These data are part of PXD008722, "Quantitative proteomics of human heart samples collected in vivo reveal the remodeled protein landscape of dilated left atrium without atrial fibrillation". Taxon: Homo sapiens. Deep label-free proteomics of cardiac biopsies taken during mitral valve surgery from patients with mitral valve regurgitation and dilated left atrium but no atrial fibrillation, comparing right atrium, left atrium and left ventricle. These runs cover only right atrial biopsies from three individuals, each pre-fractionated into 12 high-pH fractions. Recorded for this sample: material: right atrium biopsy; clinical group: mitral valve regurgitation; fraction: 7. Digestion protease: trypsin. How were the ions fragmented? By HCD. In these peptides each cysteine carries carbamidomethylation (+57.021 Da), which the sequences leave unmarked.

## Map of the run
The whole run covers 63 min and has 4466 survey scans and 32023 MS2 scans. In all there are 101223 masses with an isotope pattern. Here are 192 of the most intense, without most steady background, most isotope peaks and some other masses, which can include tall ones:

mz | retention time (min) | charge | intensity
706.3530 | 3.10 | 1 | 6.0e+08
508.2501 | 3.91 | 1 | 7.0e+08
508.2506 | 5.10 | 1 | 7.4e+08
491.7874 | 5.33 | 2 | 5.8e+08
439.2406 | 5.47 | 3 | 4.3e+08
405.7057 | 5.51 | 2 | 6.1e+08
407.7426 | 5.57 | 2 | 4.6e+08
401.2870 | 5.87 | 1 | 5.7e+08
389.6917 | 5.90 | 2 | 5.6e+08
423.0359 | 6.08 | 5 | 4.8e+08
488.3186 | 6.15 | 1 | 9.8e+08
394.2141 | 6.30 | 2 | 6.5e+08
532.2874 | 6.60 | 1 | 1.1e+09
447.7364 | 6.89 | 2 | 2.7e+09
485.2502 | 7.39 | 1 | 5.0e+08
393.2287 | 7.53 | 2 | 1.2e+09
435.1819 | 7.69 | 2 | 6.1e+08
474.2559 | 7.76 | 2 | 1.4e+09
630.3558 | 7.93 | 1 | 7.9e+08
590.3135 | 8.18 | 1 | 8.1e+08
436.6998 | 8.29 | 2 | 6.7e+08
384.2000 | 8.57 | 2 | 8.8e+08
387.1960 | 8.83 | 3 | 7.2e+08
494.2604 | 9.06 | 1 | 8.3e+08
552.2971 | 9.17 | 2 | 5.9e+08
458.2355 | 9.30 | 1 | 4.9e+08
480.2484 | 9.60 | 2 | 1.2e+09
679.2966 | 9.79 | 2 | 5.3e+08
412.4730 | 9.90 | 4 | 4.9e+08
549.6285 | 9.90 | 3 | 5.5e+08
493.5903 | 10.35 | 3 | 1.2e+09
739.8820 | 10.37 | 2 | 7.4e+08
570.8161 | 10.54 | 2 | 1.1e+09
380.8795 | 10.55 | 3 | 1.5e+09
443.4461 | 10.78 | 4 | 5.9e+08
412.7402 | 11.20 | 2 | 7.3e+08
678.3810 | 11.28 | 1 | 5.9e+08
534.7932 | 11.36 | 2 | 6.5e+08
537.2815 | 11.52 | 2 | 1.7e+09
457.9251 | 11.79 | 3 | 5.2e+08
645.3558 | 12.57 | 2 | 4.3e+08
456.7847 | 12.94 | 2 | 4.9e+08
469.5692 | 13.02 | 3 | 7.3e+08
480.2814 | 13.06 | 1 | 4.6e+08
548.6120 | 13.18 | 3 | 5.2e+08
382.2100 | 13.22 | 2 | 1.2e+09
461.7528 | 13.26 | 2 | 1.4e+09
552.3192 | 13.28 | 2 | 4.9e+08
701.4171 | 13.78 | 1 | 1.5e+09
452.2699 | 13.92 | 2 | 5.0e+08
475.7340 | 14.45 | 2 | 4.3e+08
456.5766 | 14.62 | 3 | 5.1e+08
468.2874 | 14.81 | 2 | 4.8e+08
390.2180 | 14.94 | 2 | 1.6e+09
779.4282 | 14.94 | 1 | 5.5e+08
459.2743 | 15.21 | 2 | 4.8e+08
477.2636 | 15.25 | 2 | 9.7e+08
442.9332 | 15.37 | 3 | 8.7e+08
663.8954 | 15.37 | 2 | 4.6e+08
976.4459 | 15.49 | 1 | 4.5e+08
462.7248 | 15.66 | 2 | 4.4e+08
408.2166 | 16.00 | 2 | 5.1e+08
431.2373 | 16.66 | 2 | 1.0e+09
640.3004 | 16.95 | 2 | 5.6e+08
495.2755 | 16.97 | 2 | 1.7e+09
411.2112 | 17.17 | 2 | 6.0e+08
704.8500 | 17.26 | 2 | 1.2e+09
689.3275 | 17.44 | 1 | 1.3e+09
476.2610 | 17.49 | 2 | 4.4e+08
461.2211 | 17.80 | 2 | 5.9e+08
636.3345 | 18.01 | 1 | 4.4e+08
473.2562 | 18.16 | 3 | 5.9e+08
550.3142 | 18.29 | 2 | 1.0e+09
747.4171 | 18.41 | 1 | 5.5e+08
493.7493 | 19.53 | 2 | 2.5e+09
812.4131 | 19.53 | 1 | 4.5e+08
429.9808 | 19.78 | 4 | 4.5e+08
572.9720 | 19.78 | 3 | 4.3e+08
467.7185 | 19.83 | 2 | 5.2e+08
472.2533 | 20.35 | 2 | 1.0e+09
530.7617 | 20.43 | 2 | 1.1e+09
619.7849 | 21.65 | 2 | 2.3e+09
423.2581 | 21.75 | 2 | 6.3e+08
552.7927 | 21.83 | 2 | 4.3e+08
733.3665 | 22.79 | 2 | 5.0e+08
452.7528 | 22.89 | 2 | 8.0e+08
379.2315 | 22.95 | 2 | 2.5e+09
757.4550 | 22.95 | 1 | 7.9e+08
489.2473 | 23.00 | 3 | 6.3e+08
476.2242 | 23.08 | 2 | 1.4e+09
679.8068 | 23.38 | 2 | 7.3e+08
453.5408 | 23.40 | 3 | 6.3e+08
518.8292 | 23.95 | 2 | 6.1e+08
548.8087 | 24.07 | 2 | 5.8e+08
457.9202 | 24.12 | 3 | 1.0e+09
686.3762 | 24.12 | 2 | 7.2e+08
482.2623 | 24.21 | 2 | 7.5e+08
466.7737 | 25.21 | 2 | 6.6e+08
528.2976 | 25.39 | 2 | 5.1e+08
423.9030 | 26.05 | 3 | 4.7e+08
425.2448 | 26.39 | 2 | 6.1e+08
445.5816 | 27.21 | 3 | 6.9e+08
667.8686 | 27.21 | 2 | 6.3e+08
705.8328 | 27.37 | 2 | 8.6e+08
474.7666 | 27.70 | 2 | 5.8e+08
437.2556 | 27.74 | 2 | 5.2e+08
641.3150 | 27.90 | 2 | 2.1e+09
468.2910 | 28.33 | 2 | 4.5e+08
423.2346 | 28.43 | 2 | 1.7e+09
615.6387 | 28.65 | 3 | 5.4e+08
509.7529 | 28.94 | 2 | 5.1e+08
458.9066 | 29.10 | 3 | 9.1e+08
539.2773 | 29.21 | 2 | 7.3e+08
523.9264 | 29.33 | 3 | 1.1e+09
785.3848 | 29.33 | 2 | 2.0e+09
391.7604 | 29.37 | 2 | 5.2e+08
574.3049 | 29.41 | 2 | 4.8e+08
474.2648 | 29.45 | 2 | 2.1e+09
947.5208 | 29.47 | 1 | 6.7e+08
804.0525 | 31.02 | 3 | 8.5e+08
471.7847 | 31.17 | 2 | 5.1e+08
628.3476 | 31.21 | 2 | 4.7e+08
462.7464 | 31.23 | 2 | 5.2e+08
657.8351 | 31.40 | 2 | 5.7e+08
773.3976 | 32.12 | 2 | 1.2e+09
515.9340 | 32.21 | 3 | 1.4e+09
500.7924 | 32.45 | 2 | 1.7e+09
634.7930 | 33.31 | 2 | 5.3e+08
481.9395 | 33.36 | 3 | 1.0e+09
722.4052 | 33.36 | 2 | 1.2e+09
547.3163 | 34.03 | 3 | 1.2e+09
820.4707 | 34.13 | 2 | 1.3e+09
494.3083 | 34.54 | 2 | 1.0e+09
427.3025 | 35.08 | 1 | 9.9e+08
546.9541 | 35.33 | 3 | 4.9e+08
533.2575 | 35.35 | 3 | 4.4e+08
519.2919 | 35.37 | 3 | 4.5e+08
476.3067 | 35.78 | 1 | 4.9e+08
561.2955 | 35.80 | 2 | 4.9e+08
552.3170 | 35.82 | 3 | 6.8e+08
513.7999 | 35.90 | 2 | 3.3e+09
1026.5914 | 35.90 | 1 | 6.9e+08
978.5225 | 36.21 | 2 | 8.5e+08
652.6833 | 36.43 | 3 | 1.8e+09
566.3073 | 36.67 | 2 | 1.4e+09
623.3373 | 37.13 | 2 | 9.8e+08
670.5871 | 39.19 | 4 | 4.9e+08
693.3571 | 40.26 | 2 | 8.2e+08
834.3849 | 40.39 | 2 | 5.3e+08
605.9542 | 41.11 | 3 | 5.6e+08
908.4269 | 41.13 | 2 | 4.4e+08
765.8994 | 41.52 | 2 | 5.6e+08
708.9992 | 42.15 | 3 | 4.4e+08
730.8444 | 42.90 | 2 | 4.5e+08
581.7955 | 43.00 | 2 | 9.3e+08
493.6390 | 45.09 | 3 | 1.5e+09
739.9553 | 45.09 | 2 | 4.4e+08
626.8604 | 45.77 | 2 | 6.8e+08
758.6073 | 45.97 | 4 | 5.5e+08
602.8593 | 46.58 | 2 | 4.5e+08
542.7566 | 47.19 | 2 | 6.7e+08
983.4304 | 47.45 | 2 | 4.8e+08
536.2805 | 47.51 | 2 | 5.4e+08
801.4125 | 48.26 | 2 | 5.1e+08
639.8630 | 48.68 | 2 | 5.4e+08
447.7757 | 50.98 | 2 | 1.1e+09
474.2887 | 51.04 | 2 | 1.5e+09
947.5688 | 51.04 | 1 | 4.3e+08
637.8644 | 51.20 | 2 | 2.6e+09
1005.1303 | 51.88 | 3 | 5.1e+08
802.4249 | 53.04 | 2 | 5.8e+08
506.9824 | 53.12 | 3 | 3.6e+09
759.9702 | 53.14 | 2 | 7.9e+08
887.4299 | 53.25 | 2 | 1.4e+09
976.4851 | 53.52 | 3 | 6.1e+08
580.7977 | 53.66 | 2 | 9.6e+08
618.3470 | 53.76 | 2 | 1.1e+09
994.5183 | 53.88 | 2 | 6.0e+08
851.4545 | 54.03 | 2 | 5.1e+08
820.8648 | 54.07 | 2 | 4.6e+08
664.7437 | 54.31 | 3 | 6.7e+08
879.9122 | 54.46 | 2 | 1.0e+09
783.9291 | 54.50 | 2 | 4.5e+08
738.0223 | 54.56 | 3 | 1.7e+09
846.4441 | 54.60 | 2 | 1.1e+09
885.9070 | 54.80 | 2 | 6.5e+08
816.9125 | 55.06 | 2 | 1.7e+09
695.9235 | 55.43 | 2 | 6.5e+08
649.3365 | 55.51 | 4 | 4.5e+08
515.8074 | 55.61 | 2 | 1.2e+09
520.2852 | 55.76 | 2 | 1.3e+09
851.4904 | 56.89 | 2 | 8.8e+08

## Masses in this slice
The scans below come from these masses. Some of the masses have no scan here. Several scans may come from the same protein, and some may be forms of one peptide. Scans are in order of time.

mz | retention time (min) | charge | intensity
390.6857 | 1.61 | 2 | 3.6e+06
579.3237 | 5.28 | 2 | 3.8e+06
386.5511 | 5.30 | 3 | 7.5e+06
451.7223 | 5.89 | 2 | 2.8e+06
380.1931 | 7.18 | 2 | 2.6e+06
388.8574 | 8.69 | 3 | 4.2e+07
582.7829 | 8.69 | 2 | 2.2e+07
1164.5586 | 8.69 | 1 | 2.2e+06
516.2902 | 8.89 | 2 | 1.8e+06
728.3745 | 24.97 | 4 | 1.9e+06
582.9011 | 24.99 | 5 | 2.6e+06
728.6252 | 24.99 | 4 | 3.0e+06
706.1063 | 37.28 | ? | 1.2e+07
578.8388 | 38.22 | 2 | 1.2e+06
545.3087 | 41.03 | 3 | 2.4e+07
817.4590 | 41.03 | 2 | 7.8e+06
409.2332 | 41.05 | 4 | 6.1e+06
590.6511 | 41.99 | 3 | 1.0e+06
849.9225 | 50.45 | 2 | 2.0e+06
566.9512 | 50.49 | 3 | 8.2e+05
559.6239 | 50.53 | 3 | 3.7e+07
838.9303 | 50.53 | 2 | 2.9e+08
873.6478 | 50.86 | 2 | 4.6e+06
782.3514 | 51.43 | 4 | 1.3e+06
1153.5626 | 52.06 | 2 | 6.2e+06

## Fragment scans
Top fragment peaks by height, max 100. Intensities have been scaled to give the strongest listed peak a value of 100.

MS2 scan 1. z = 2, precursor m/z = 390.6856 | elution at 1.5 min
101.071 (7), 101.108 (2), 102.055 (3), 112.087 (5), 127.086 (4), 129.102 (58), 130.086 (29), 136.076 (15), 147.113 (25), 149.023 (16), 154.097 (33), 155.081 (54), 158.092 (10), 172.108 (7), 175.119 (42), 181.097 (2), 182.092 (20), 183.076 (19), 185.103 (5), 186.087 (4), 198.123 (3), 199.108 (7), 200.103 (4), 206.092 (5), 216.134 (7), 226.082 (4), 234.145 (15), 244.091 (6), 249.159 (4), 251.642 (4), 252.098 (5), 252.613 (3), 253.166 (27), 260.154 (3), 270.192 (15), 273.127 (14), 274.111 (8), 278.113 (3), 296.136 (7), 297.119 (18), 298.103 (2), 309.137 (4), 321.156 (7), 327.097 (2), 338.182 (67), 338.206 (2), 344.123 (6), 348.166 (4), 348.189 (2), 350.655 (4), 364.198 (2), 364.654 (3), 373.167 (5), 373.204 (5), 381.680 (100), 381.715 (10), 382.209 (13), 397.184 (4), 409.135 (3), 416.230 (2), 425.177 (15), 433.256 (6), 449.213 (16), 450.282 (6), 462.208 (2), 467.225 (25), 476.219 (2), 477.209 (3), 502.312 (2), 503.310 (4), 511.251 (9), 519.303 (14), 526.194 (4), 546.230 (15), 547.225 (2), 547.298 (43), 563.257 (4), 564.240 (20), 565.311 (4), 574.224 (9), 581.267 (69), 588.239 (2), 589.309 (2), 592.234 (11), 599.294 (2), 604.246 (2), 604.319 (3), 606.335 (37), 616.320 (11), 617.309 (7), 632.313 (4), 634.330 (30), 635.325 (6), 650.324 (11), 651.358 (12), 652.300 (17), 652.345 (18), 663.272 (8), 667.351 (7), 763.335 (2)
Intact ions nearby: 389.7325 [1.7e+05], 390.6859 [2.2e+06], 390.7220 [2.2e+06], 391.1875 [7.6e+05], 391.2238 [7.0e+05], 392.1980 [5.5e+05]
Best hit: unknown

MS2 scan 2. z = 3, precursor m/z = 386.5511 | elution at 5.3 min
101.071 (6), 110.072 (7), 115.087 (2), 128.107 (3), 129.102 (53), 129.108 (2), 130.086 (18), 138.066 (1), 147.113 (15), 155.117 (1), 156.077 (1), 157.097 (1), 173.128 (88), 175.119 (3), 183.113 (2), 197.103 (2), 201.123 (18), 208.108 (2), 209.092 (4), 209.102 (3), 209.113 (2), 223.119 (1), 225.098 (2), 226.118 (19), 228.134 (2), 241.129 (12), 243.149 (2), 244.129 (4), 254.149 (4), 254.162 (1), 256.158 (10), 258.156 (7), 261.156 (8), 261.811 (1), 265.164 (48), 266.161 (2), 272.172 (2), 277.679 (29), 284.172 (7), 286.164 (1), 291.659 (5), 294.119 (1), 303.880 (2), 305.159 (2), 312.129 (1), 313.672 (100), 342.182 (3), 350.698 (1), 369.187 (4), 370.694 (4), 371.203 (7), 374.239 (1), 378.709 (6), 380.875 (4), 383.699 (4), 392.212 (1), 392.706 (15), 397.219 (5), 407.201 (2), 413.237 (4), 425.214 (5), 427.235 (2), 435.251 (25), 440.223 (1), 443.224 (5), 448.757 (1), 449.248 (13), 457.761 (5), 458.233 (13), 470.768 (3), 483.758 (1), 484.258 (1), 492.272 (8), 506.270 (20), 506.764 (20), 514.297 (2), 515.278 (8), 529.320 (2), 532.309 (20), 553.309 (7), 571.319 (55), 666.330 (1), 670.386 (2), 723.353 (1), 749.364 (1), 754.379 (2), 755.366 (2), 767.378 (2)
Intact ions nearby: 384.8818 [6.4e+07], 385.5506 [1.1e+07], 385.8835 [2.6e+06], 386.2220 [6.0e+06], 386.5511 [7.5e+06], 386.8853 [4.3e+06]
Best hit: TRPRN[Deamidated]GTLNK
ID confidence: firm
Source protein: Scaffold protein ILK (ILK, Q13418)
Assignments:
129.102: y1-H2O
130.086: y1-NH3
147.113: y1
241.129: b2-NH3
244.129: y2-NH3
256.158: b4(2+)
258.156: b2
261.156: y2
305.159: b5-NH3(2+)
313.672: b5(2+)
342.182: b6(2+)
369.187: int. PRN[Deamidated]
374.239: y3
380.875: precursor-NH3(3+)
383.699: b7-H2O(2+)
392.706: b7(2+)
449.248: b8(2+)
506.270: b9(2+)
514.297: y5-H2O
515.278: y5-NH3
532.309: y5
666.330: b6-NH3
767.378: b7-NH3

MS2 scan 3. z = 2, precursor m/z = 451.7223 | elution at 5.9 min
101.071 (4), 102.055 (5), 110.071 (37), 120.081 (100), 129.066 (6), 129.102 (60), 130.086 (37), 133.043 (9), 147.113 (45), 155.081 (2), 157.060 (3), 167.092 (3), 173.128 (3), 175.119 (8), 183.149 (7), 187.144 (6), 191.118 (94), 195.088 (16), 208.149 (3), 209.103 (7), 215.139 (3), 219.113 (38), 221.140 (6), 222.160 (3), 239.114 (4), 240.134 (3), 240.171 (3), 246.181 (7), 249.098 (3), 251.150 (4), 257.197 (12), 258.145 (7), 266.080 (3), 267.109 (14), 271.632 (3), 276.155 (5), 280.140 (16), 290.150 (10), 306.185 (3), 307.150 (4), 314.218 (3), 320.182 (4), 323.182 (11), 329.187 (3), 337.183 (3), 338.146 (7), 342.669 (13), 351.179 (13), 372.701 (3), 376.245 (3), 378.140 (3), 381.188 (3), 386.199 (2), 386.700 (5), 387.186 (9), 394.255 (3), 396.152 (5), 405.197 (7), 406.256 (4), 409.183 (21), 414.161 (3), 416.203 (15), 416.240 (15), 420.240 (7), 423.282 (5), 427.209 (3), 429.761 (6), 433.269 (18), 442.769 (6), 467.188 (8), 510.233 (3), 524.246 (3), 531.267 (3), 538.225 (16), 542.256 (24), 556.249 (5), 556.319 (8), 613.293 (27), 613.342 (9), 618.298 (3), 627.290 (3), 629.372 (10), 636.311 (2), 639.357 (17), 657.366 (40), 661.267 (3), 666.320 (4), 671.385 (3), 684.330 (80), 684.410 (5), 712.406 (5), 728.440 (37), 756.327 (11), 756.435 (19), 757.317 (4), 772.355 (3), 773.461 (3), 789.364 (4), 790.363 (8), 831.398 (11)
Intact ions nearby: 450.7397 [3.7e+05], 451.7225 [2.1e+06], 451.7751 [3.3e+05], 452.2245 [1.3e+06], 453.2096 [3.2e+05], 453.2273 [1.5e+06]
Best hit: AFAAHEEK
ID confidence: firm
Source protein: Nuclear receptor-binding protein 2 (NRBP2, Q9NSY0)
Assignments:
102.055: imm. E
110.071: imm. H
120.081: imm. F
129.102: y1-H2O
130.086: y1-NH3
147.113: y1
191.118: a2
209.103: int. AH
219.113: b2
239.114: int. HE-CO
249.098: int. HE-H2O
258.145: y2-H2O
267.109: int. HE
271.632: y4(2+)
276.155: y2
280.140: int. AAH
290.150: b3
307.150: y5(2+)
338.146: int. AHE
342.669: y6(2+)
378.140: int. HEE-H2O
387.186: y3-H2O
396.152: int. HEE
405.197: y3
409.183: int. AAHE
416.203: y7(2+)
427.209: int. FAAH
467.188: int. AHEE
524.246: y4-H2O
542.256: y4
613.293: y5
627.290: b6
666.320: y6-H2O
684.330: y6
756.327: b7
831.398: y7

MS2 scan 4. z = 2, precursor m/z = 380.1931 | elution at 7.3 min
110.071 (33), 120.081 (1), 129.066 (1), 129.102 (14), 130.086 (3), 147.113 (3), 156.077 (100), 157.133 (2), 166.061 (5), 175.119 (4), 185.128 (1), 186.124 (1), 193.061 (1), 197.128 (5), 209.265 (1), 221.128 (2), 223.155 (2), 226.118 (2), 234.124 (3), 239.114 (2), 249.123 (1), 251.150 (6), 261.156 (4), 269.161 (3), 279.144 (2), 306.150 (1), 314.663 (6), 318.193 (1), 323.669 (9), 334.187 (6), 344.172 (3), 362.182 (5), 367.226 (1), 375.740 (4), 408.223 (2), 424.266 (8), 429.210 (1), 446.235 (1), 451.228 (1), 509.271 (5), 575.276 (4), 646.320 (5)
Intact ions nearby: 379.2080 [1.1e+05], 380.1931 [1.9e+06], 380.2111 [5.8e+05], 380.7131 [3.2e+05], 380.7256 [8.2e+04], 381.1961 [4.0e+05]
Best hit: unassigned

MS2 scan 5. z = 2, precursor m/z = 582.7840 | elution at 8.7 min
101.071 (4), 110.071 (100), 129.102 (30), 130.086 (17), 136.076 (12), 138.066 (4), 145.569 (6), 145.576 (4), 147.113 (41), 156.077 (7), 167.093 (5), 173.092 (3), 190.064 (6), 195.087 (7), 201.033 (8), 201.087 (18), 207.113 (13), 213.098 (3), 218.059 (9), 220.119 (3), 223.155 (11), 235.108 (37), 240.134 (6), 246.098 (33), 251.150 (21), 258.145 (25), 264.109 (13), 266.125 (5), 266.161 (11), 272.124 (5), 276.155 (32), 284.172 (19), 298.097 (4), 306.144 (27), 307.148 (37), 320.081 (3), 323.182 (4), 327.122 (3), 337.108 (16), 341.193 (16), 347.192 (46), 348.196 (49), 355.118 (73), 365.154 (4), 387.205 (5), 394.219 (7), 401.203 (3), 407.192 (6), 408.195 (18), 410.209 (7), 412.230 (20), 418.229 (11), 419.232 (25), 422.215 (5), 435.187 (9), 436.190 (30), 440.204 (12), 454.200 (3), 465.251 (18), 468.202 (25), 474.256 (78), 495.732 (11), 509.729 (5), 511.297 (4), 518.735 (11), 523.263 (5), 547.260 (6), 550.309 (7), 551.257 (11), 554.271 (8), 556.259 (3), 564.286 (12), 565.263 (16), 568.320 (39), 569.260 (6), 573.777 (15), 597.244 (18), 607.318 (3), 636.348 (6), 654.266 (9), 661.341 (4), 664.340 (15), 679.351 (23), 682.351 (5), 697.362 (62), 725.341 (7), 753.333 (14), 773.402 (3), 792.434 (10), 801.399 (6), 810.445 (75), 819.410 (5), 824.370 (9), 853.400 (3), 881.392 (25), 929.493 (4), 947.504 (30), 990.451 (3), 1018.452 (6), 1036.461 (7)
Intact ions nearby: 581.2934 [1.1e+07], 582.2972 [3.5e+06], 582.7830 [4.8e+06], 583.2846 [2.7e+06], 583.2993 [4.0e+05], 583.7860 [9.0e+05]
Best hit: GCHLEGVAGHK
ID confidence: firm
Source protein: Endoglin (ENG, P17813)
Assignments:
110.071: imm. H
129.102: y1-H2O
130.086: y1-NH3
147.113: y1
167.093: int. GH-CO
190.064: a2
195.087: int. GH
218.059: b2
223.155: int. HL-CO
251.150: int. HL
266.125: int. AGH
266.161: y2-H2O
284.172: y2
298.097: int. CH
323.182: y3-H2O
327.122: a3
337.108: b3-H2O
341.193: y3
355.118: b3
394.219: y4-H2O
412.230: y4
440.204: a4
465.251: y9-H2O(2+)
468.202: b4
474.256: y9(2+)
509.729: b10(2+)
511.297: y5
554.271: y10(2+)
568.320: y6
573.777: precursor-H2O(2+)
597.244: b5
654.266: b6
679.351: y7-H2O
697.362: y7
725.341: a7
753.333: b7
792.434: y8-H2O
810.445: y8
824.370: b8
853.400: a9
881.392: b9
929.493: y9-H2O
947.504: y9
990.451: a10
1018.452: b10

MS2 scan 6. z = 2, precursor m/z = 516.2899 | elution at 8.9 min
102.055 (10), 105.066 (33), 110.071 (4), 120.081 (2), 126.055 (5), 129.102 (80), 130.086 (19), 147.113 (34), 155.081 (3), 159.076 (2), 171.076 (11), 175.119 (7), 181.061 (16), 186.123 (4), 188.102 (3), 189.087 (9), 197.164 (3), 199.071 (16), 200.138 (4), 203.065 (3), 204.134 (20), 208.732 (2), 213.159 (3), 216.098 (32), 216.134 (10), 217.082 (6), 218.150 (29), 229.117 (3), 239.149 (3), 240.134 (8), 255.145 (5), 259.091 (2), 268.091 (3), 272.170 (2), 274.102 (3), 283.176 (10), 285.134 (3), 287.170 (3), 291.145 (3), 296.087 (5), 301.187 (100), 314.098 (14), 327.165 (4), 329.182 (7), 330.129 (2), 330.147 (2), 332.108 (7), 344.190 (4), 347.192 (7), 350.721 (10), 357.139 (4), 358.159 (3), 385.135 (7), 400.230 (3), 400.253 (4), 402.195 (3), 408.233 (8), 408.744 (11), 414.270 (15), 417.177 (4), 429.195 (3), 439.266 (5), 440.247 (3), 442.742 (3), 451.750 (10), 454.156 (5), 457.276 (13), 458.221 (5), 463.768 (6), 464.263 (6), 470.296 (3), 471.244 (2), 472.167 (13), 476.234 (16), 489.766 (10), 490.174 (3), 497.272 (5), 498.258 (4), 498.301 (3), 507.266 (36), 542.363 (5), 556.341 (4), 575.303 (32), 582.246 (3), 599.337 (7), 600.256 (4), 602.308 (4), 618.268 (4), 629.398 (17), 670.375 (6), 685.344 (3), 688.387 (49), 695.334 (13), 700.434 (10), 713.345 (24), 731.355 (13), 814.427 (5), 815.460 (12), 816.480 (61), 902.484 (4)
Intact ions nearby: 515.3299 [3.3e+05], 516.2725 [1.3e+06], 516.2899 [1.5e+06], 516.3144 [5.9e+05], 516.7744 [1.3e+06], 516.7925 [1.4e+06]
Best hit: SQKLVEEAK
ID confidence: firm
Source protein: GrpE protein homolog 1, mitochondrial (GRPEL1, Q9HAV7)
Assignments:
102.055: imm. E
129.102: y1-H2O
130.086: y1-NH3
147.113: y1
188.102: a2
199.071: b2-NH3
200.138: y2-H2O
216.098: b2
218.150: y2
327.165: b3-NH3
329.182: y3-H2O
330.129: int. EEA
344.190: b3
347.192: y3
358.159: int. VEE
400.230: y7-NH3(2+)
408.744: y7(2+)
429.195: int. VEEA
439.266: b4-H2O
440.247: b4-NH3
457.276: b4
458.221: y4-H2O
463.768: y8-H2O(2+)
464.263: y8-NH3(2+)
470.296: int. KLVE
471.244: int. LVEE
476.234: y4
556.341: b5
575.303: y5
670.375: y6-H2O
688.387: y6
814.427: b7
816.480: y7
Another precursor seems to contribute: ESDASKIPGK, charge 2, m/z 516.27; its peaks: y2 204.134, b2 217.082, y3 301.187, b3 332.108, y4 414.270, b5 490.174, y5 542.363, b6 618.268, y6 629.398, y7 700.434, b7 731.355, y8 815.460

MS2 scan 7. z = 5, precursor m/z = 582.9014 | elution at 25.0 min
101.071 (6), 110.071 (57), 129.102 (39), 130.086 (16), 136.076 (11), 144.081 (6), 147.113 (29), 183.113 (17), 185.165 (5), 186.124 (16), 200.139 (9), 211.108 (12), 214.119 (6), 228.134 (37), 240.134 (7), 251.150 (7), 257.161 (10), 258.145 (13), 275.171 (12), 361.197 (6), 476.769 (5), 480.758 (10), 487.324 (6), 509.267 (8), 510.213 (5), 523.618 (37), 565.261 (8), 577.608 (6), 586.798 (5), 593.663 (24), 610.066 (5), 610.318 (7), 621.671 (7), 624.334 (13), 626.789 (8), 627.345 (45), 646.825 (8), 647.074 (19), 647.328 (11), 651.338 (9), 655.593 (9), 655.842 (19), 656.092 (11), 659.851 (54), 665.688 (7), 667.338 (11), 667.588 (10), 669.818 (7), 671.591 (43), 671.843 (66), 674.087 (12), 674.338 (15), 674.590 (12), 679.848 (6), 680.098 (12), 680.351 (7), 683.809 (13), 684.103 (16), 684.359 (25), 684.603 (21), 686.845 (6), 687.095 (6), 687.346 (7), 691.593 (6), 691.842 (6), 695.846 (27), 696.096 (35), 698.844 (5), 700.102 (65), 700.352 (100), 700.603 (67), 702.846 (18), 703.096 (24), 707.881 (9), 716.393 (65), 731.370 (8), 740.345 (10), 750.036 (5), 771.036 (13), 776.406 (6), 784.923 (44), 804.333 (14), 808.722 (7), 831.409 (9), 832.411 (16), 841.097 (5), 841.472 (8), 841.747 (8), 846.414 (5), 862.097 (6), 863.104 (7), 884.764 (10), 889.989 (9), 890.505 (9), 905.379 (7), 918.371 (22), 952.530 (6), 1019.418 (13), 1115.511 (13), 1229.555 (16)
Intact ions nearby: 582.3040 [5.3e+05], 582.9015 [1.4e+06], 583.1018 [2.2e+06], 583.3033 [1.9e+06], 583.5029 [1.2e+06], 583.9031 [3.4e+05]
Best hit: INVM[Oxidation]NRGDDTPLHLAASHGHRDIVQK
ID confidence: firm
Source protein: Scaffold protein ILK (ILK, Q13418)
Assignments:
101.071: imm. Q
110.071: imm. H
129.102: y1-H2O
130.086: y1-NH3
147.113: y1
200.139: a2
211.108: b2-NH3
228.134: b2
257.161: y2-H2O
258.145: y2-NH3
275.171: y2
476.769: y8(2+)
487.324: y4
523.618: y14(3+)
593.663: y16(3+)
624.334: y11(2+)
627.345: y17(3+)
651.338: y12-NH3(2+)
659.851: y12(2+)
665.688: y18(3+)
707.881: y13-NH3(2+)
716.393: y13(2+)
740.345: b13(2+)
776.406: y14-NH3(2+)
784.923: y14(2+)
808.722: b22(3+)
832.411: b15(2+)
841.472: y15(2+)
846.414: b23(3+)
862.097: y23(3+)
889.989: y16(2+)
952.530: y8
1229.555: b11

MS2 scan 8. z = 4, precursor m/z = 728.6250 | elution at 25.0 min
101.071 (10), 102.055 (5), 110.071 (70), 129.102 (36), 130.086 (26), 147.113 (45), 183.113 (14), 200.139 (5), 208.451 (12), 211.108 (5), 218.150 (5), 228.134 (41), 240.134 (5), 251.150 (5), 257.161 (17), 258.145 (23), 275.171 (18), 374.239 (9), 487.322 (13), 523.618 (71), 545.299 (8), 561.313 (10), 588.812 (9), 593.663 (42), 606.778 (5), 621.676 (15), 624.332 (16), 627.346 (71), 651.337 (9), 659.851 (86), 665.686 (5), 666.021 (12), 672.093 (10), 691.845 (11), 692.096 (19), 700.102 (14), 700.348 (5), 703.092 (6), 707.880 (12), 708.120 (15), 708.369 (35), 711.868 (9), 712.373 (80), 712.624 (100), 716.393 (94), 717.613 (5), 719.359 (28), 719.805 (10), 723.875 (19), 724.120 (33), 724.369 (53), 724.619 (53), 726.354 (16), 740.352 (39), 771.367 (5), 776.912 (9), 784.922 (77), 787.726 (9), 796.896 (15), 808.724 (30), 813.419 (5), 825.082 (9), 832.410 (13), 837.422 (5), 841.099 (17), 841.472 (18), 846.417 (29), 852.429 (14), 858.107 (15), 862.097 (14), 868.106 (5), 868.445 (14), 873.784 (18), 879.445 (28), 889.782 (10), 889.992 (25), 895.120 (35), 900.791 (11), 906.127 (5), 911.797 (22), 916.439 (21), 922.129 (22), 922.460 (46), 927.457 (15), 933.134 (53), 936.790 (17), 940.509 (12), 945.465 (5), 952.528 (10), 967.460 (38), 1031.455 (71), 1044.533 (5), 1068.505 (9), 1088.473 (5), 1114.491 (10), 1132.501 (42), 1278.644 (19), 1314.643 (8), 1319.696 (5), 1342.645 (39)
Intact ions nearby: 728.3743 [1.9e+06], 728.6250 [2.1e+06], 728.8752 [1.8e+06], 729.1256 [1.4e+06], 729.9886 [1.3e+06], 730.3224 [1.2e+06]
Best hit: INVM[Oxidation]NRGDDTPLHLAASHGHRDIVQK picked at isotope +1
ID confidence: firm
Source protein: Scaffold protein ILK (ILK, Q13418)
Assignments:
101.071: imm. Q
110.071: imm. H
129.102: y1-H2O
130.086: y1-NH3
147.113: y1
200.139: a2
211.108: b2-NH3
228.134: b2
251.150: int. LH
257.161: y2-H2O
258.145: y2-NH3
275.171: y2
374.239: y3
487.322: y4
523.618: y14(3+)
545.299: y9(2+)
561.313: y15(3+)
588.812: y10(2+)
593.663: y16(3+)
624.332: y11(2+)
627.346: y17(3+)
651.337: y12-NH3(2+)
659.851: y12(2+)
665.686: y18(3+)
666.021: y18(3+)+i
700.102: y25(4+)
700.348: y25(4+)+i
707.880: y13-NH3(2+)
712.373: precursor-CH4SO(4+)
712.624: precursor-CH4SO(4+)+i
716.393: y13(2+)
723.875: precursor-H2O(4+)
724.120: precursor-NH3(4+)
724.369: precursor-NH3(4+)+i
724.619: precursor-NH3(4+)+2i
740.352: b13(2+)
784.922: y14(2+)
796.896: b14(2+)
808.724: b22(3+)
832.410: b15(2+)
841.472: y15(2+)
846.417: b23(3+)
852.429: b8-CH4SO
862.097: y23(3+)
879.445: b24(3+)
889.992: y16(2+)
895.120: y24(3+)
922.129: b25(3+)
922.460: b25(3+)+i
933.134: y25(3+)
940.509: y17(2+)
952.528: y8
967.460: b9-CH4SO
1031.455: b9
1068.505: b20-NH3(2+)
1114.491: b10-H2O
1132.501: b10
1278.644: b12-CH4SO
1314.643: a12
1342.645: b12

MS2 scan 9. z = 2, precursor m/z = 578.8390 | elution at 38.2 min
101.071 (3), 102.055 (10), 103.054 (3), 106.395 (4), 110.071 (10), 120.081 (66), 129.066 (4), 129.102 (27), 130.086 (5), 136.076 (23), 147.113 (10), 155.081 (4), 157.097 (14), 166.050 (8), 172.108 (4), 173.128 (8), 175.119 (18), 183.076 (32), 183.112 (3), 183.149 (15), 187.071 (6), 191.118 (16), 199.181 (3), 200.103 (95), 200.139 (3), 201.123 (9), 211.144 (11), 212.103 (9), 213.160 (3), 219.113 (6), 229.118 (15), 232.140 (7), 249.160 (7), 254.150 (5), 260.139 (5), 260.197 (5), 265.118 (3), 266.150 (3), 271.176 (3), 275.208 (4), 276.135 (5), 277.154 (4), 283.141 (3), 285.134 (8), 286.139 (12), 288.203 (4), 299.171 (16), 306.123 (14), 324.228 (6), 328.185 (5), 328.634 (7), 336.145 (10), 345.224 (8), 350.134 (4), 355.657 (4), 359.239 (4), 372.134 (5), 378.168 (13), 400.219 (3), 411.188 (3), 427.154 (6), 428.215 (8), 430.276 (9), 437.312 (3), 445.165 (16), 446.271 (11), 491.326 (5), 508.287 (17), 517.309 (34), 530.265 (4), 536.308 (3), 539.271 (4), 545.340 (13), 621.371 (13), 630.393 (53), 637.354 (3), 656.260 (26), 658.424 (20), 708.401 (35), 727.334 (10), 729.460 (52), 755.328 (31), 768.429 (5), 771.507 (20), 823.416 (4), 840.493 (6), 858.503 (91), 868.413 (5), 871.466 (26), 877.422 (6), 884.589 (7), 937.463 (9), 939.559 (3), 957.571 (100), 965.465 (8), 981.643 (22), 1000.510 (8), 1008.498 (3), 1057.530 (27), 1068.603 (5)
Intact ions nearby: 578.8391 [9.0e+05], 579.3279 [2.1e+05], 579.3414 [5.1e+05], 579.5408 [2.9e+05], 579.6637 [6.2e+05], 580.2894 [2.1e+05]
Best hit: AQVEVLSAALR
ID confidence: firm
Source protein: Serine/threonine-protein phosphatase 4 regulatory subunit 1 (PPP4R1, Q8TF05)
Assignments:
101.071: imm. Q
102.055: imm. E
172.108: a2
175.119: y1
183.076: b2-NH3
200.103: b2
271.176: a3
288.203: y2
299.171: b3
328.185: int. VEV
359.239: y3
400.219: a4
411.188: b4-NH3
428.215: b4
430.276: y4
517.309: y5
630.393: y6
729.460: y7
840.493: y8-H2O
858.503: y8
939.559: y9-H2O
957.571: y9
1068.603: y10-NH3

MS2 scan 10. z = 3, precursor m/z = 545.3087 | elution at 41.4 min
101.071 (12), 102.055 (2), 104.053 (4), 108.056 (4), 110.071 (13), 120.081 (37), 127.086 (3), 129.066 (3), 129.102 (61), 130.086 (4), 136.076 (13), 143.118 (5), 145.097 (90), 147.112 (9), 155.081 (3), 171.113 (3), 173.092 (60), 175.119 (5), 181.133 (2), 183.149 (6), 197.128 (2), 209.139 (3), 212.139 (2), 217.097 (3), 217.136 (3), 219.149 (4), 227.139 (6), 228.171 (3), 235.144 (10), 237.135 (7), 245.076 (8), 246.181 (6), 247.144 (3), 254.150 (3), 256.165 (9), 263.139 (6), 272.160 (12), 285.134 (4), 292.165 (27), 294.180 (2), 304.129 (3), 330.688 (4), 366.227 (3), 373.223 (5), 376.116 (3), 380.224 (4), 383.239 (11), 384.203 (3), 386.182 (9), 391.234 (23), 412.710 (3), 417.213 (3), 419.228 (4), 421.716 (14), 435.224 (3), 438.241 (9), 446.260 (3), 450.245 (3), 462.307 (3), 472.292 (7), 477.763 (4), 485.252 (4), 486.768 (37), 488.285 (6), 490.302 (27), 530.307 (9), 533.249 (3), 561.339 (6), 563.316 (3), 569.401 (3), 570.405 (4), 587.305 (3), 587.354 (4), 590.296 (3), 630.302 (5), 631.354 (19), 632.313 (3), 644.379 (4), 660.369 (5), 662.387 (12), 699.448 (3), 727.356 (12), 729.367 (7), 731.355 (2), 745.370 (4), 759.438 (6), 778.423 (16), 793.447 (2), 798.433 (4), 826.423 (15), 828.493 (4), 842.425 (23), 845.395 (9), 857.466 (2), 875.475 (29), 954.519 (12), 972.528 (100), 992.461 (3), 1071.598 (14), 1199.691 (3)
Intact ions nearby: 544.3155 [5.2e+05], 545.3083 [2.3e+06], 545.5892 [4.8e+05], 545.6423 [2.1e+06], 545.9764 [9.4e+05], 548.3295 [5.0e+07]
Best hit: TAVYKVPPFTFHVK
ID confidence: firm
Source protein: Caveolae-associated protein 1 (CAVIN1, Q6NZI2)
Assignments:
110.071: imm. H
120.081: imm. F
129.102: y1-H2O
130.086: y1-NH3
136.076: imm. Y
143.118: int. AV-CO
145.097: a2
147.112: y1
155.081: b2-H2O
171.113: int. AV
173.092: b2
197.128: int. VP
209.139: int. HV-CO
228.171: y2-H2O
235.144: int. VY-CO
237.135: int. HV
246.181: y2
254.150: b3-H2O
263.139: int. VY
272.160: b3
285.134: int. FH
292.165: int. YK
294.180: int. VPP
380.224: b7(2+)
383.239: y3
384.203: int. FHV
386.182: int. TFH
391.234: int. VYK
417.213: b4-H2O
435.224: b4
438.241: y7(2+)
477.763: y8-H2O(2+)
485.252: int. TFHV
486.768: y8(2+)
488.285: int. YKVP
490.302: int. VYKV
530.307: y4
533.249: int. FTFH
563.316: b5
590.296: int. PPFTF
630.302: int. PFTFH
631.354: y5
644.379: b6-H2O
662.387: b6
727.356: int. PPFTFH
729.367: int. PFTFHV
759.438: b7
778.423: y6
857.466: y7-H2O
875.475: y7
954.519: y8-H2O
972.528: y8
1071.598: y9
1199.691: y10

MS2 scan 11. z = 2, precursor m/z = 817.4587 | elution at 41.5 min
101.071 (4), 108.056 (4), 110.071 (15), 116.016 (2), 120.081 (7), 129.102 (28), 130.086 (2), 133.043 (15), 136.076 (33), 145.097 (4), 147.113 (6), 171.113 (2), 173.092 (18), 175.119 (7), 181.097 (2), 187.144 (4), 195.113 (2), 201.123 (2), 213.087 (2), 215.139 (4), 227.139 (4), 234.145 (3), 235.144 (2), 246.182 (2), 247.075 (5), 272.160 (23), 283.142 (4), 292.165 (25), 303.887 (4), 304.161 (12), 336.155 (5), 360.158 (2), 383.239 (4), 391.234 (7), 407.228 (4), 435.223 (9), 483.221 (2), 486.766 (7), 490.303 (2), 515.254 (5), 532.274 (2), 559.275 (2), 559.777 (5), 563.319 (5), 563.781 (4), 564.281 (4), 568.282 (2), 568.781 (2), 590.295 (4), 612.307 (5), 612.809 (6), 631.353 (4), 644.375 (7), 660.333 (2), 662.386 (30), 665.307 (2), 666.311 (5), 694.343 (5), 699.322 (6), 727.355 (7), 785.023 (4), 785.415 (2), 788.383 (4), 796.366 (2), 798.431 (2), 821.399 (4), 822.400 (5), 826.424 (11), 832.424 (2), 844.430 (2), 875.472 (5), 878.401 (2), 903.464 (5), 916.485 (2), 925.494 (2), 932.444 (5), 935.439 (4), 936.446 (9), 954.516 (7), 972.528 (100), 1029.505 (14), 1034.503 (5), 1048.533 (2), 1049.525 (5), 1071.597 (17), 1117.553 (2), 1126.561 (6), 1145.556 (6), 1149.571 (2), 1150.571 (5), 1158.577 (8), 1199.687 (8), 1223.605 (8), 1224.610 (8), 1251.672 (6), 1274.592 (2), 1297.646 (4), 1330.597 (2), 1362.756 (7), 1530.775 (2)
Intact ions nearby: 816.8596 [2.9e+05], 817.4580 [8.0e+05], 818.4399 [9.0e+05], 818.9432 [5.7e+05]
Same neutral mass as scan 10, in a different charge state and at about the same time. Recurring here: that scan's y2, y3, y5, y7, y8, y8(2+), y9 and y10.
Best hit: TAVYKVPPFTFHVK
ID confidence: firm
Source protein: Caveolae-associated protein 1 (CAVIN1, Q6NZI2)
Assignments:
110.071: imm. H
120.081: imm. F
129.102: y1-H2O
130.086: y1-NH3
136.076: imm. Y
145.097: a2
147.113: y1
171.113: int. AV
173.092: b2
195.113: int. PP
246.182: y2
272.160: b3
292.165: int. YK
383.239: y3
391.234: int. VYK
407.228: a4
435.223: b4
486.766: y8(2+)
490.303: int. VYKV
563.319: b5
590.295: int. PPFTF
631.353: y5
644.375: b6-H2O
662.386: b6
727.355: int. PPFTFH
875.472: y7
954.516: y8-H2O
972.528: y8
1071.597: y9
1199.687: y10
1251.672: b11
1362.756: y11

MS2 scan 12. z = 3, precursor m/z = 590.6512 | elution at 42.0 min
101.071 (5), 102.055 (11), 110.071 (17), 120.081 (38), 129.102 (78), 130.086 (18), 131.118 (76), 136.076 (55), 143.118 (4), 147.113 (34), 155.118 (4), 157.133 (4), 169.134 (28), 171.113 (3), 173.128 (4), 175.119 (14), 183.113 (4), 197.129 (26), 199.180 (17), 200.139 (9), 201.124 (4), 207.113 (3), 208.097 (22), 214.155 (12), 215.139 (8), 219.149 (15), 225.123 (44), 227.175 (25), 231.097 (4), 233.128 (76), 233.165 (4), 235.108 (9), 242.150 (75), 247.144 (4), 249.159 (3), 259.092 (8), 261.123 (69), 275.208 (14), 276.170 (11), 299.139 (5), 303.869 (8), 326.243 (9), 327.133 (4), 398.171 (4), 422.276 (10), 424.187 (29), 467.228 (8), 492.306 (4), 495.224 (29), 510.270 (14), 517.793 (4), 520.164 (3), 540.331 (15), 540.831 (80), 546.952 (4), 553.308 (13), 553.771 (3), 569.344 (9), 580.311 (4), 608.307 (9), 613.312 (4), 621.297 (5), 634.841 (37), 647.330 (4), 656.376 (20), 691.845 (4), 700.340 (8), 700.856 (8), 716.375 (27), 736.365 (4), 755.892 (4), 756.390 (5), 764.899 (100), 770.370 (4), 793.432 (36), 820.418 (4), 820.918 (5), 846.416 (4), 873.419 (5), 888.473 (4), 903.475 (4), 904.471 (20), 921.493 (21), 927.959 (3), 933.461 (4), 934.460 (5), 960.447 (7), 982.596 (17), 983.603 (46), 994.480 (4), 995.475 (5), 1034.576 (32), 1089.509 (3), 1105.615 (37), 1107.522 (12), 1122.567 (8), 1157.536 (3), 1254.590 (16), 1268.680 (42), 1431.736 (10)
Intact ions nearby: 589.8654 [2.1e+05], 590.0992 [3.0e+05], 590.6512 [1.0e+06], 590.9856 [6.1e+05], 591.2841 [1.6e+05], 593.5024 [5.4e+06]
Best hit: IQPYYALQHSFFKK
ID confidence: firm
Source protein: Dual specificity tyrosine-phosphorylation-regulated kinase 1A (DYRK1A, Q13627)
Assignments:
101.071: imm. Q
110.071: imm. H
120.081: imm. F
129.102: y1-H2O
130.086: y1-NH3
136.076: imm. Y
147.113: y1
207.113: int. YA-CO
214.155: a2
225.123: b2-NH3
233.128: int. PY-CO
235.108: int. YA
242.150: b2
261.123: int. PY
275.208: y2
276.170: int. FK
299.139: int. YY-CO
327.133: int. YY
398.171: int. YYA
422.276: y3
424.187: int. PYY
495.224: int. PYYA
510.270: y12(3+)
517.793: y8(2+)
553.308: y9(2+)
569.344: y4
608.307: int. PYYAL
634.841: y10(2+)
656.376: y5
716.375: y11(2+)
736.365: b6
755.892: y12-H2O(2+)
756.390: y12-NH3(2+)
764.899: y12(2+)
793.432: y6
820.418: y13-NH3(2+)
820.918: y13-NH3(2+)+i
903.475: y7-H2O
904.471: y7-NH3
921.493: y7
1034.576: y8
1105.615: y9
1268.680: y10
1431.736: y11

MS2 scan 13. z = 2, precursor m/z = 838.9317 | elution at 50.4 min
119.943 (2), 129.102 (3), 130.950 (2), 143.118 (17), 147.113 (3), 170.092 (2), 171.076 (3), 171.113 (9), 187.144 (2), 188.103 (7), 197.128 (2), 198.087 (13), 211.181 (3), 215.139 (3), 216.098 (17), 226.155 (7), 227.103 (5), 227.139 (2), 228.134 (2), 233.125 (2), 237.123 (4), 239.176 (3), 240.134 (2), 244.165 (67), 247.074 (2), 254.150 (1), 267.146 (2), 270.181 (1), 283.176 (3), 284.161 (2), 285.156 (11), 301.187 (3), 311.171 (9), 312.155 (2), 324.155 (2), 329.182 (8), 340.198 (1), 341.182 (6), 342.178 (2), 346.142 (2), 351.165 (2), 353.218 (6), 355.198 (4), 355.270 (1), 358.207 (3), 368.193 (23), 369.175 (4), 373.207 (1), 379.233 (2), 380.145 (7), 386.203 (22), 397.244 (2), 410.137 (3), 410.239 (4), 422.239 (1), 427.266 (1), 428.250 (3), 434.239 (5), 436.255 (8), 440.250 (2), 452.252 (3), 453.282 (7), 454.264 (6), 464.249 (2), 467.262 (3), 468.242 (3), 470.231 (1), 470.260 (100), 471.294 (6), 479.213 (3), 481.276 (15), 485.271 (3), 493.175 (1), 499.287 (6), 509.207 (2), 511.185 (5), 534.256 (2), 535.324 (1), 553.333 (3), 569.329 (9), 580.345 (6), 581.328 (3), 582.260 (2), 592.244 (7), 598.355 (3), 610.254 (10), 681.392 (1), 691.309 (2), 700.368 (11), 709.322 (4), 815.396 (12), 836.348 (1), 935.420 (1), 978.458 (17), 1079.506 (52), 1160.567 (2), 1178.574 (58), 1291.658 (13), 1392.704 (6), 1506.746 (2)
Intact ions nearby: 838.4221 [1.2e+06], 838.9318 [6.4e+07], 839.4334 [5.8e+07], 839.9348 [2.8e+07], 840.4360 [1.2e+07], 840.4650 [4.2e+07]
Best hit: GINTLVTYDMVPEPK
ID confidence: firm
Source protein: Cytochrome c oxidase subunit 5A, mitochondrial (COX5A, P20674)
Assignments:
129.102: y1-H2O
143.118: a2
147.113: y1
171.113: b2
187.144: int. TL-CO
188.103: int. NT-CO
197.128: int. VP
198.087: int. NT-H2O
215.139: int. TL
216.098: int. NT
226.155: y2-H2O
227.103: int. PE
227.139: y2-NH3
228.134: int. IN
244.165: y2
247.074: int. DM
267.146: b3-H2O
285.156: b3
311.171: int. INT-H2O
324.155: int. PEP
329.182: int. INT
346.142: int. DMV
355.198: y3-H2O
358.207: a4
368.193: b4-H2O
369.175: b4-NH3
373.207: y3
380.145: int. TYD
386.203: b4
410.137: int. YDM
428.250: int. NTLV
452.252: y4-H2O
470.260: y4
471.294: a5
479.213: int. VTYD
481.276: b5-H2O
499.287: b5
509.207: int. YDMV
511.185: int. TYDM
569.329: y5
580.345: b6-H2O
581.328: b6-NH3
598.355: b6
681.392: b7-H2O
700.368: y6
815.396: y7
978.458: y8
1079.506: y9
1160.567: y10-H2O
1178.574: y10
1291.658: y11
1392.704: y12
1506.746: y13

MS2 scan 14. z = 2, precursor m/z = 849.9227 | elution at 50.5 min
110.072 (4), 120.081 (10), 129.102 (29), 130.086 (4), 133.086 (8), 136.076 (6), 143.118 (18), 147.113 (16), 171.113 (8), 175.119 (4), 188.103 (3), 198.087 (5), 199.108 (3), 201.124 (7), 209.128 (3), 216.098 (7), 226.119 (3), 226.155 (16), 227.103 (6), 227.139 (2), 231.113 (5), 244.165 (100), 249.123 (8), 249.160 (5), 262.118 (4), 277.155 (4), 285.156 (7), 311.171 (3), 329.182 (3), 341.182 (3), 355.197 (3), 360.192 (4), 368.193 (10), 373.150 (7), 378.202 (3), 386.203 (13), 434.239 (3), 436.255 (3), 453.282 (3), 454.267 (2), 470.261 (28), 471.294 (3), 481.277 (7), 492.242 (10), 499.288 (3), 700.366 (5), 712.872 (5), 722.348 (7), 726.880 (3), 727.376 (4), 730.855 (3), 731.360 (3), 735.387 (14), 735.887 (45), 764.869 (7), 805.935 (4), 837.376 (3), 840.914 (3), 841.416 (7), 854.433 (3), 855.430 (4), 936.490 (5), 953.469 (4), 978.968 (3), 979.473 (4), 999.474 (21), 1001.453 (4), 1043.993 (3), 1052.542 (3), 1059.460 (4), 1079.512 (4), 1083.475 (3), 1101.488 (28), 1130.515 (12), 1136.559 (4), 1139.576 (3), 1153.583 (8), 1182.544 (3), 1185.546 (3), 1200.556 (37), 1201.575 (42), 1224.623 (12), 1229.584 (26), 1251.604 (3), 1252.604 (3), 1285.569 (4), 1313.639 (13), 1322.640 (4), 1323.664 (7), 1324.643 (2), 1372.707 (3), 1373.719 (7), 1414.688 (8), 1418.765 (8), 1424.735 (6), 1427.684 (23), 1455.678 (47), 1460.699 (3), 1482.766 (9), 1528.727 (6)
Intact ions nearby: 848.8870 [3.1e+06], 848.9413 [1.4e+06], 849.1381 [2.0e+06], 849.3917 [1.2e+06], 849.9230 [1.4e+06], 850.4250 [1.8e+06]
Compared with scan 13, the neutral mass is about 21.98 Da heavier. Recurring here: that scan's b2, b3, b4, b5, y1, y2, y4 and y6. Shifted by that mass: that scan's y7 to 837.376, y9 to 1101.488, y10 to 1200.556, y11 to 1313.639, y12 to 1414.688.
Best hit: GINTLVTYDMVPEPK, carrying a sodium ion in place of a proton (+21.982 Da) at an undetermined site
ID confidence: good
Source protein: Cytochrome c oxidase subunit 5A, mitochondrial (COX5A, P20674)
Assignments:
129.102: y1-H2O
130.086: y1-NH3
136.076: imm. Y
143.118: a2
147.113: y1
171.113: b2
188.103: int. NT-CO
198.087: int. NT-H2O
199.108: int. PE-CO
201.124: int. VT
216.098: int. NT
226.155: y2-H2O
227.103: int. PE
227.139: y2-NH3
244.165: y2
285.156: b3
311.171: int. INT-H2O
329.182: int. INT
355.197: y3-H2O
368.193: b4-H2O
386.203: b4
470.261: y4
471.294: a5
481.277: b5-H2O
499.288: b5
700.366: y6
764.869: y13(2+)
837.376: y7
840.914: precursor-H2O(2+)
841.416: precursor-NH3(2+)
999.474: b9
1083.475: y9-H2O
1101.488: y9
1130.515: b10
1182.544: y10-H2O
1200.556: y10
1229.584: b11
1313.639: y11
1414.688: y12
1427.684: a13
1455.678: b13
1528.727: y13

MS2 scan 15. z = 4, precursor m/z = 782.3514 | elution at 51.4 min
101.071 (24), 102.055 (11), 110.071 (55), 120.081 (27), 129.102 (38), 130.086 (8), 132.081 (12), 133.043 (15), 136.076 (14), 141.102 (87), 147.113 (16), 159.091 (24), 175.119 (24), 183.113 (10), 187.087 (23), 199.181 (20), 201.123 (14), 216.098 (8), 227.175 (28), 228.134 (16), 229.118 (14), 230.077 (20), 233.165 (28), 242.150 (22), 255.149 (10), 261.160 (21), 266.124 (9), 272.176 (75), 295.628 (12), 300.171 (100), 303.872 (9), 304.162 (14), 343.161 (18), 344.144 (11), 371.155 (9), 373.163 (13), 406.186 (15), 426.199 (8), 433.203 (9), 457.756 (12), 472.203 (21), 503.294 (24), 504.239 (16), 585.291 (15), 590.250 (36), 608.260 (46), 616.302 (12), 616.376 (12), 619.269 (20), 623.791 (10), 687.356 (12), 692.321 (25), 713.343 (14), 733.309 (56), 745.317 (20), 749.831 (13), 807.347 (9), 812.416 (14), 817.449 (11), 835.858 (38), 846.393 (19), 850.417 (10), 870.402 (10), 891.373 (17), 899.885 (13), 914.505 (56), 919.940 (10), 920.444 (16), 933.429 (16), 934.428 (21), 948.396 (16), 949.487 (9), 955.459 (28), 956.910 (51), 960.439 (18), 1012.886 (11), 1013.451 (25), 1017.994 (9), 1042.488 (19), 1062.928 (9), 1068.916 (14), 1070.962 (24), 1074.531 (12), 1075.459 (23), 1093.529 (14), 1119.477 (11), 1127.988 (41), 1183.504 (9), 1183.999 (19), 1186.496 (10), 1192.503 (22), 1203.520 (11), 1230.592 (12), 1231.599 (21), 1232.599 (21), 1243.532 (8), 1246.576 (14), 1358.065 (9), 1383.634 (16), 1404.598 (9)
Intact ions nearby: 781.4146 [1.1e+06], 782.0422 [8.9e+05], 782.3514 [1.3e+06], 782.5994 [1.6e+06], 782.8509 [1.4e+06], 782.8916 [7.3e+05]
Best hit: LWLDNTENDLNQGDDHGFSPLHW[Oxidation]ACR
ID confidence: good
Source protein: Scaffold protein ILK (ILK, Q13418)
Assignments:
101.071: imm. Q
102.055: imm. E
110.071: imm. H
120.081: imm. F
133.043: imm. C(cam)
159.091: imm. W
175.119: y1
201.123: int. LD-CO
216.098: int. NT
228.134: int. LN
229.118: int. LD
230.077: int. DN
272.176: a2
300.171: b2
343.161: int. LDN
373.163: y5(2+)
406.186: y3
472.203: int. ENDL
590.250: y4-H2O
608.260: y4
623.791: y10(2+)
692.321: y11(2+)
745.317: y5
749.831: y12(2+)
807.347: y13(2+)
835.858: y14(2+)
891.373: y15-NH3(2+)
899.885: y15(2+)
948.396: y16-NH3(2+)
955.459: y7
956.910: y16(2+)
1013.451: y17(2+)
1042.488: y8
1070.962: y18(2+)
1119.477: y19-NH3(2+)
1127.988: y19(2+)
1183.504: y20-H2O(2+)
1183.999: y20-NH3(2+)
1192.503: y20(2+)
1246.576: y10
1383.634: y11

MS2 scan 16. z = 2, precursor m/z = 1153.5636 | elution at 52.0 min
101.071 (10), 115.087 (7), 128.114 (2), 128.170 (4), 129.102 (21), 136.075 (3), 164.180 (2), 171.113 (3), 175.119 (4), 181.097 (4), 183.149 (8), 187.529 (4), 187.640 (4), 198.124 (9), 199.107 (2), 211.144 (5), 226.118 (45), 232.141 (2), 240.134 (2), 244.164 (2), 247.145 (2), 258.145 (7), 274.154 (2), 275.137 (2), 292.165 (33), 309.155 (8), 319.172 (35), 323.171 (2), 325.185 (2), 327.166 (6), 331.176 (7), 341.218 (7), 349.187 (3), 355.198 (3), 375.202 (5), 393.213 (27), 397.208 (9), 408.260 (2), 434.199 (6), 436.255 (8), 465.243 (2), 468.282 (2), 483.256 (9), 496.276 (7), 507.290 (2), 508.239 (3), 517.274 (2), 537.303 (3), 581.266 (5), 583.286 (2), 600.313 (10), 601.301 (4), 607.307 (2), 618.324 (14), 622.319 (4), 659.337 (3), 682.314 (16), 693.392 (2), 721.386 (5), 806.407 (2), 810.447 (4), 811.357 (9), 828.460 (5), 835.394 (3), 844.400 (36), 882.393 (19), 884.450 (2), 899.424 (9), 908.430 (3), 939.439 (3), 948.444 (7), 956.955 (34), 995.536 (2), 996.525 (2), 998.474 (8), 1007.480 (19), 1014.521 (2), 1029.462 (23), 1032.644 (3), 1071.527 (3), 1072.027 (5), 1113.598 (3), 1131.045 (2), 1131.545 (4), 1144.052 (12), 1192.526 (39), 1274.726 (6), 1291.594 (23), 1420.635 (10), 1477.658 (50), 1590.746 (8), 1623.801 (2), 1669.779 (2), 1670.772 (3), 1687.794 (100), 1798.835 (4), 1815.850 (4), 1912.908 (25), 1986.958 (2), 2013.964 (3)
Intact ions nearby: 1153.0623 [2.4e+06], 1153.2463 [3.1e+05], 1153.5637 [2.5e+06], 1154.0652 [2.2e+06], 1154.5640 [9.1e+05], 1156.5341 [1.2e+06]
Best hit: YKTPQPIGEVYFAETFDSGR picked at isotope +1
ID confidence: firm
Source protein: Calmegin (CLGN, O14967)
Assignments:
101.071: imm. Q
136.075: imm. Y
171.113: int. IG
175.119: y1
181.097: int. TP-H2O
183.149: int. PI-CO
198.124: int. PQ-CO
199.107: int. TP
211.144: int. PI
226.118: int. PQ
232.141: y2
274.154: b2-H2O
275.137: b2-NH3
292.165: b2
309.155: int. TPQ-H2O
319.172: y3
323.171: int. PQP
327.166: int. TPQ
375.202: b3-H2O
393.213: b3
397.208: int. PIGE
434.199: y4
436.255: int. PQPI
496.276: int. PIGEV
581.266: y5
600.313: b5-H2O
601.301: b5-NH3
618.324: b5
622.319: int. PQPIGE
659.337: int. PIGEVY
682.314: y6
810.447: b7-H2O
811.357: y7
828.460: b7
835.394: y15-H2O(2+)
844.400: y15(2+)
882.393: y8
899.424: y16-H2O(2+)
908.430: y16(2+)
948.444: y17-NH3(2+)
956.955: y17(2+)
998.474: y18-H2O(2+)
1007.480: y18(2+)
1014.521: b9
1029.462: y9
1071.527: y19(2+)
1072.027: y19(2+)+i
1113.598: b10
1144.052: precursor-H2O(2+)
1192.526: y10
1291.594: y11
1420.635: y12
1477.658: y13
1590.746: y14
1623.801: b14
1669.779: y15-H2O
1670.772: y15-NH3
1687.794: y15
1798.835: y16-NH3
1815.850: y16
1912.908: y17
1986.958: b17
2013.964: y18

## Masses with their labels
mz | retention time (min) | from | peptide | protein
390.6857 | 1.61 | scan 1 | unknown | -
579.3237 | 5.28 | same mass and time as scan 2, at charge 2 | TRPRN[Deamidated]GTLNK | ILK
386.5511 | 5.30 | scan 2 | TRPRN[Deamidated]GTLNK | ILK
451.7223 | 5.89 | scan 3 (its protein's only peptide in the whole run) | AFAAHEEK | NRBP2 (rests on one peptide)
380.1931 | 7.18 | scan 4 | unknown | -
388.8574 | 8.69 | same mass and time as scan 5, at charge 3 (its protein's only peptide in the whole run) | GCHLEGVAGHK | ENG (rests on one peptide)
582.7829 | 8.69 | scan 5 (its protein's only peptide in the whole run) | GCHLEGVAGHK | ENG (rests on one peptide)
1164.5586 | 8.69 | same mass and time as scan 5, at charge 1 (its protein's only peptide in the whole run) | GCHLEGVAGHK | ENG (rests on one peptide)
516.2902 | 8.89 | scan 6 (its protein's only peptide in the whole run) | SQKLVEEAK | GRPEL1 (rests on one peptide)
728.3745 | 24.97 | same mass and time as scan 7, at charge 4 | INVM[Oxidation]NRGDDTPLHLAASHGHRDIVQK | ILK
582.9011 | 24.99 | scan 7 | INVM[Oxidation]NRGDDTPLHLAASHGHRDIVQK | ILK
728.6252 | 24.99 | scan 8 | INVM[Oxidation]NRGDDTPLHLAASHGHRDIVQK picked at isotope +1 | ILK
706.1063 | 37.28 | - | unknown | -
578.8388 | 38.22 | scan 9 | AQVEVLSAALR | PPP4R1
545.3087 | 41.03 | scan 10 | TAVYKVPPFTFHVK | CAVIN1
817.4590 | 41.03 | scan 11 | TAVYKVPPFTFHVK | CAVIN1
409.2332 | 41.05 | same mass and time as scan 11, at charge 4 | TAVYKVPPFTFHVK | CAVIN1
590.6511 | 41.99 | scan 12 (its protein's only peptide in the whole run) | IQPYYALQHSFFKK | DYRK1A (rests on one peptide)
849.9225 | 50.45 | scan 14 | GINTLVTYDMVPEPK + a sodium ion in place of a proton (+21.982 Da) (site open) | COX5A
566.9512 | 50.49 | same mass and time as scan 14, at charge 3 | GINTLVTYDMVPEPK with a sodium ion in place of a proton (+21.982 Da); the site is not settled | COX5A
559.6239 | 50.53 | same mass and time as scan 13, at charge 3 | GINTLVTYDMVPEPK | COX5A
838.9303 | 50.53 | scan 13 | GINTLVTYDMVPEPK | COX5A
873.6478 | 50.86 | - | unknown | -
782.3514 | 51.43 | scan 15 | LWLDNTENDLNQGDDHGFSPLHW[Oxidation]ACR | ILK
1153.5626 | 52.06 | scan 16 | YKTPQPIGEVYFAETFDSGR picked at isotope +1 | CLGN

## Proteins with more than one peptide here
- Scans 2, 7, 8 and 15: 3 peptides of Scaffold protein ILK (ILK, Q13418). These scans cover residues 18-43, 60-85 and 175-184 of its 452 residues.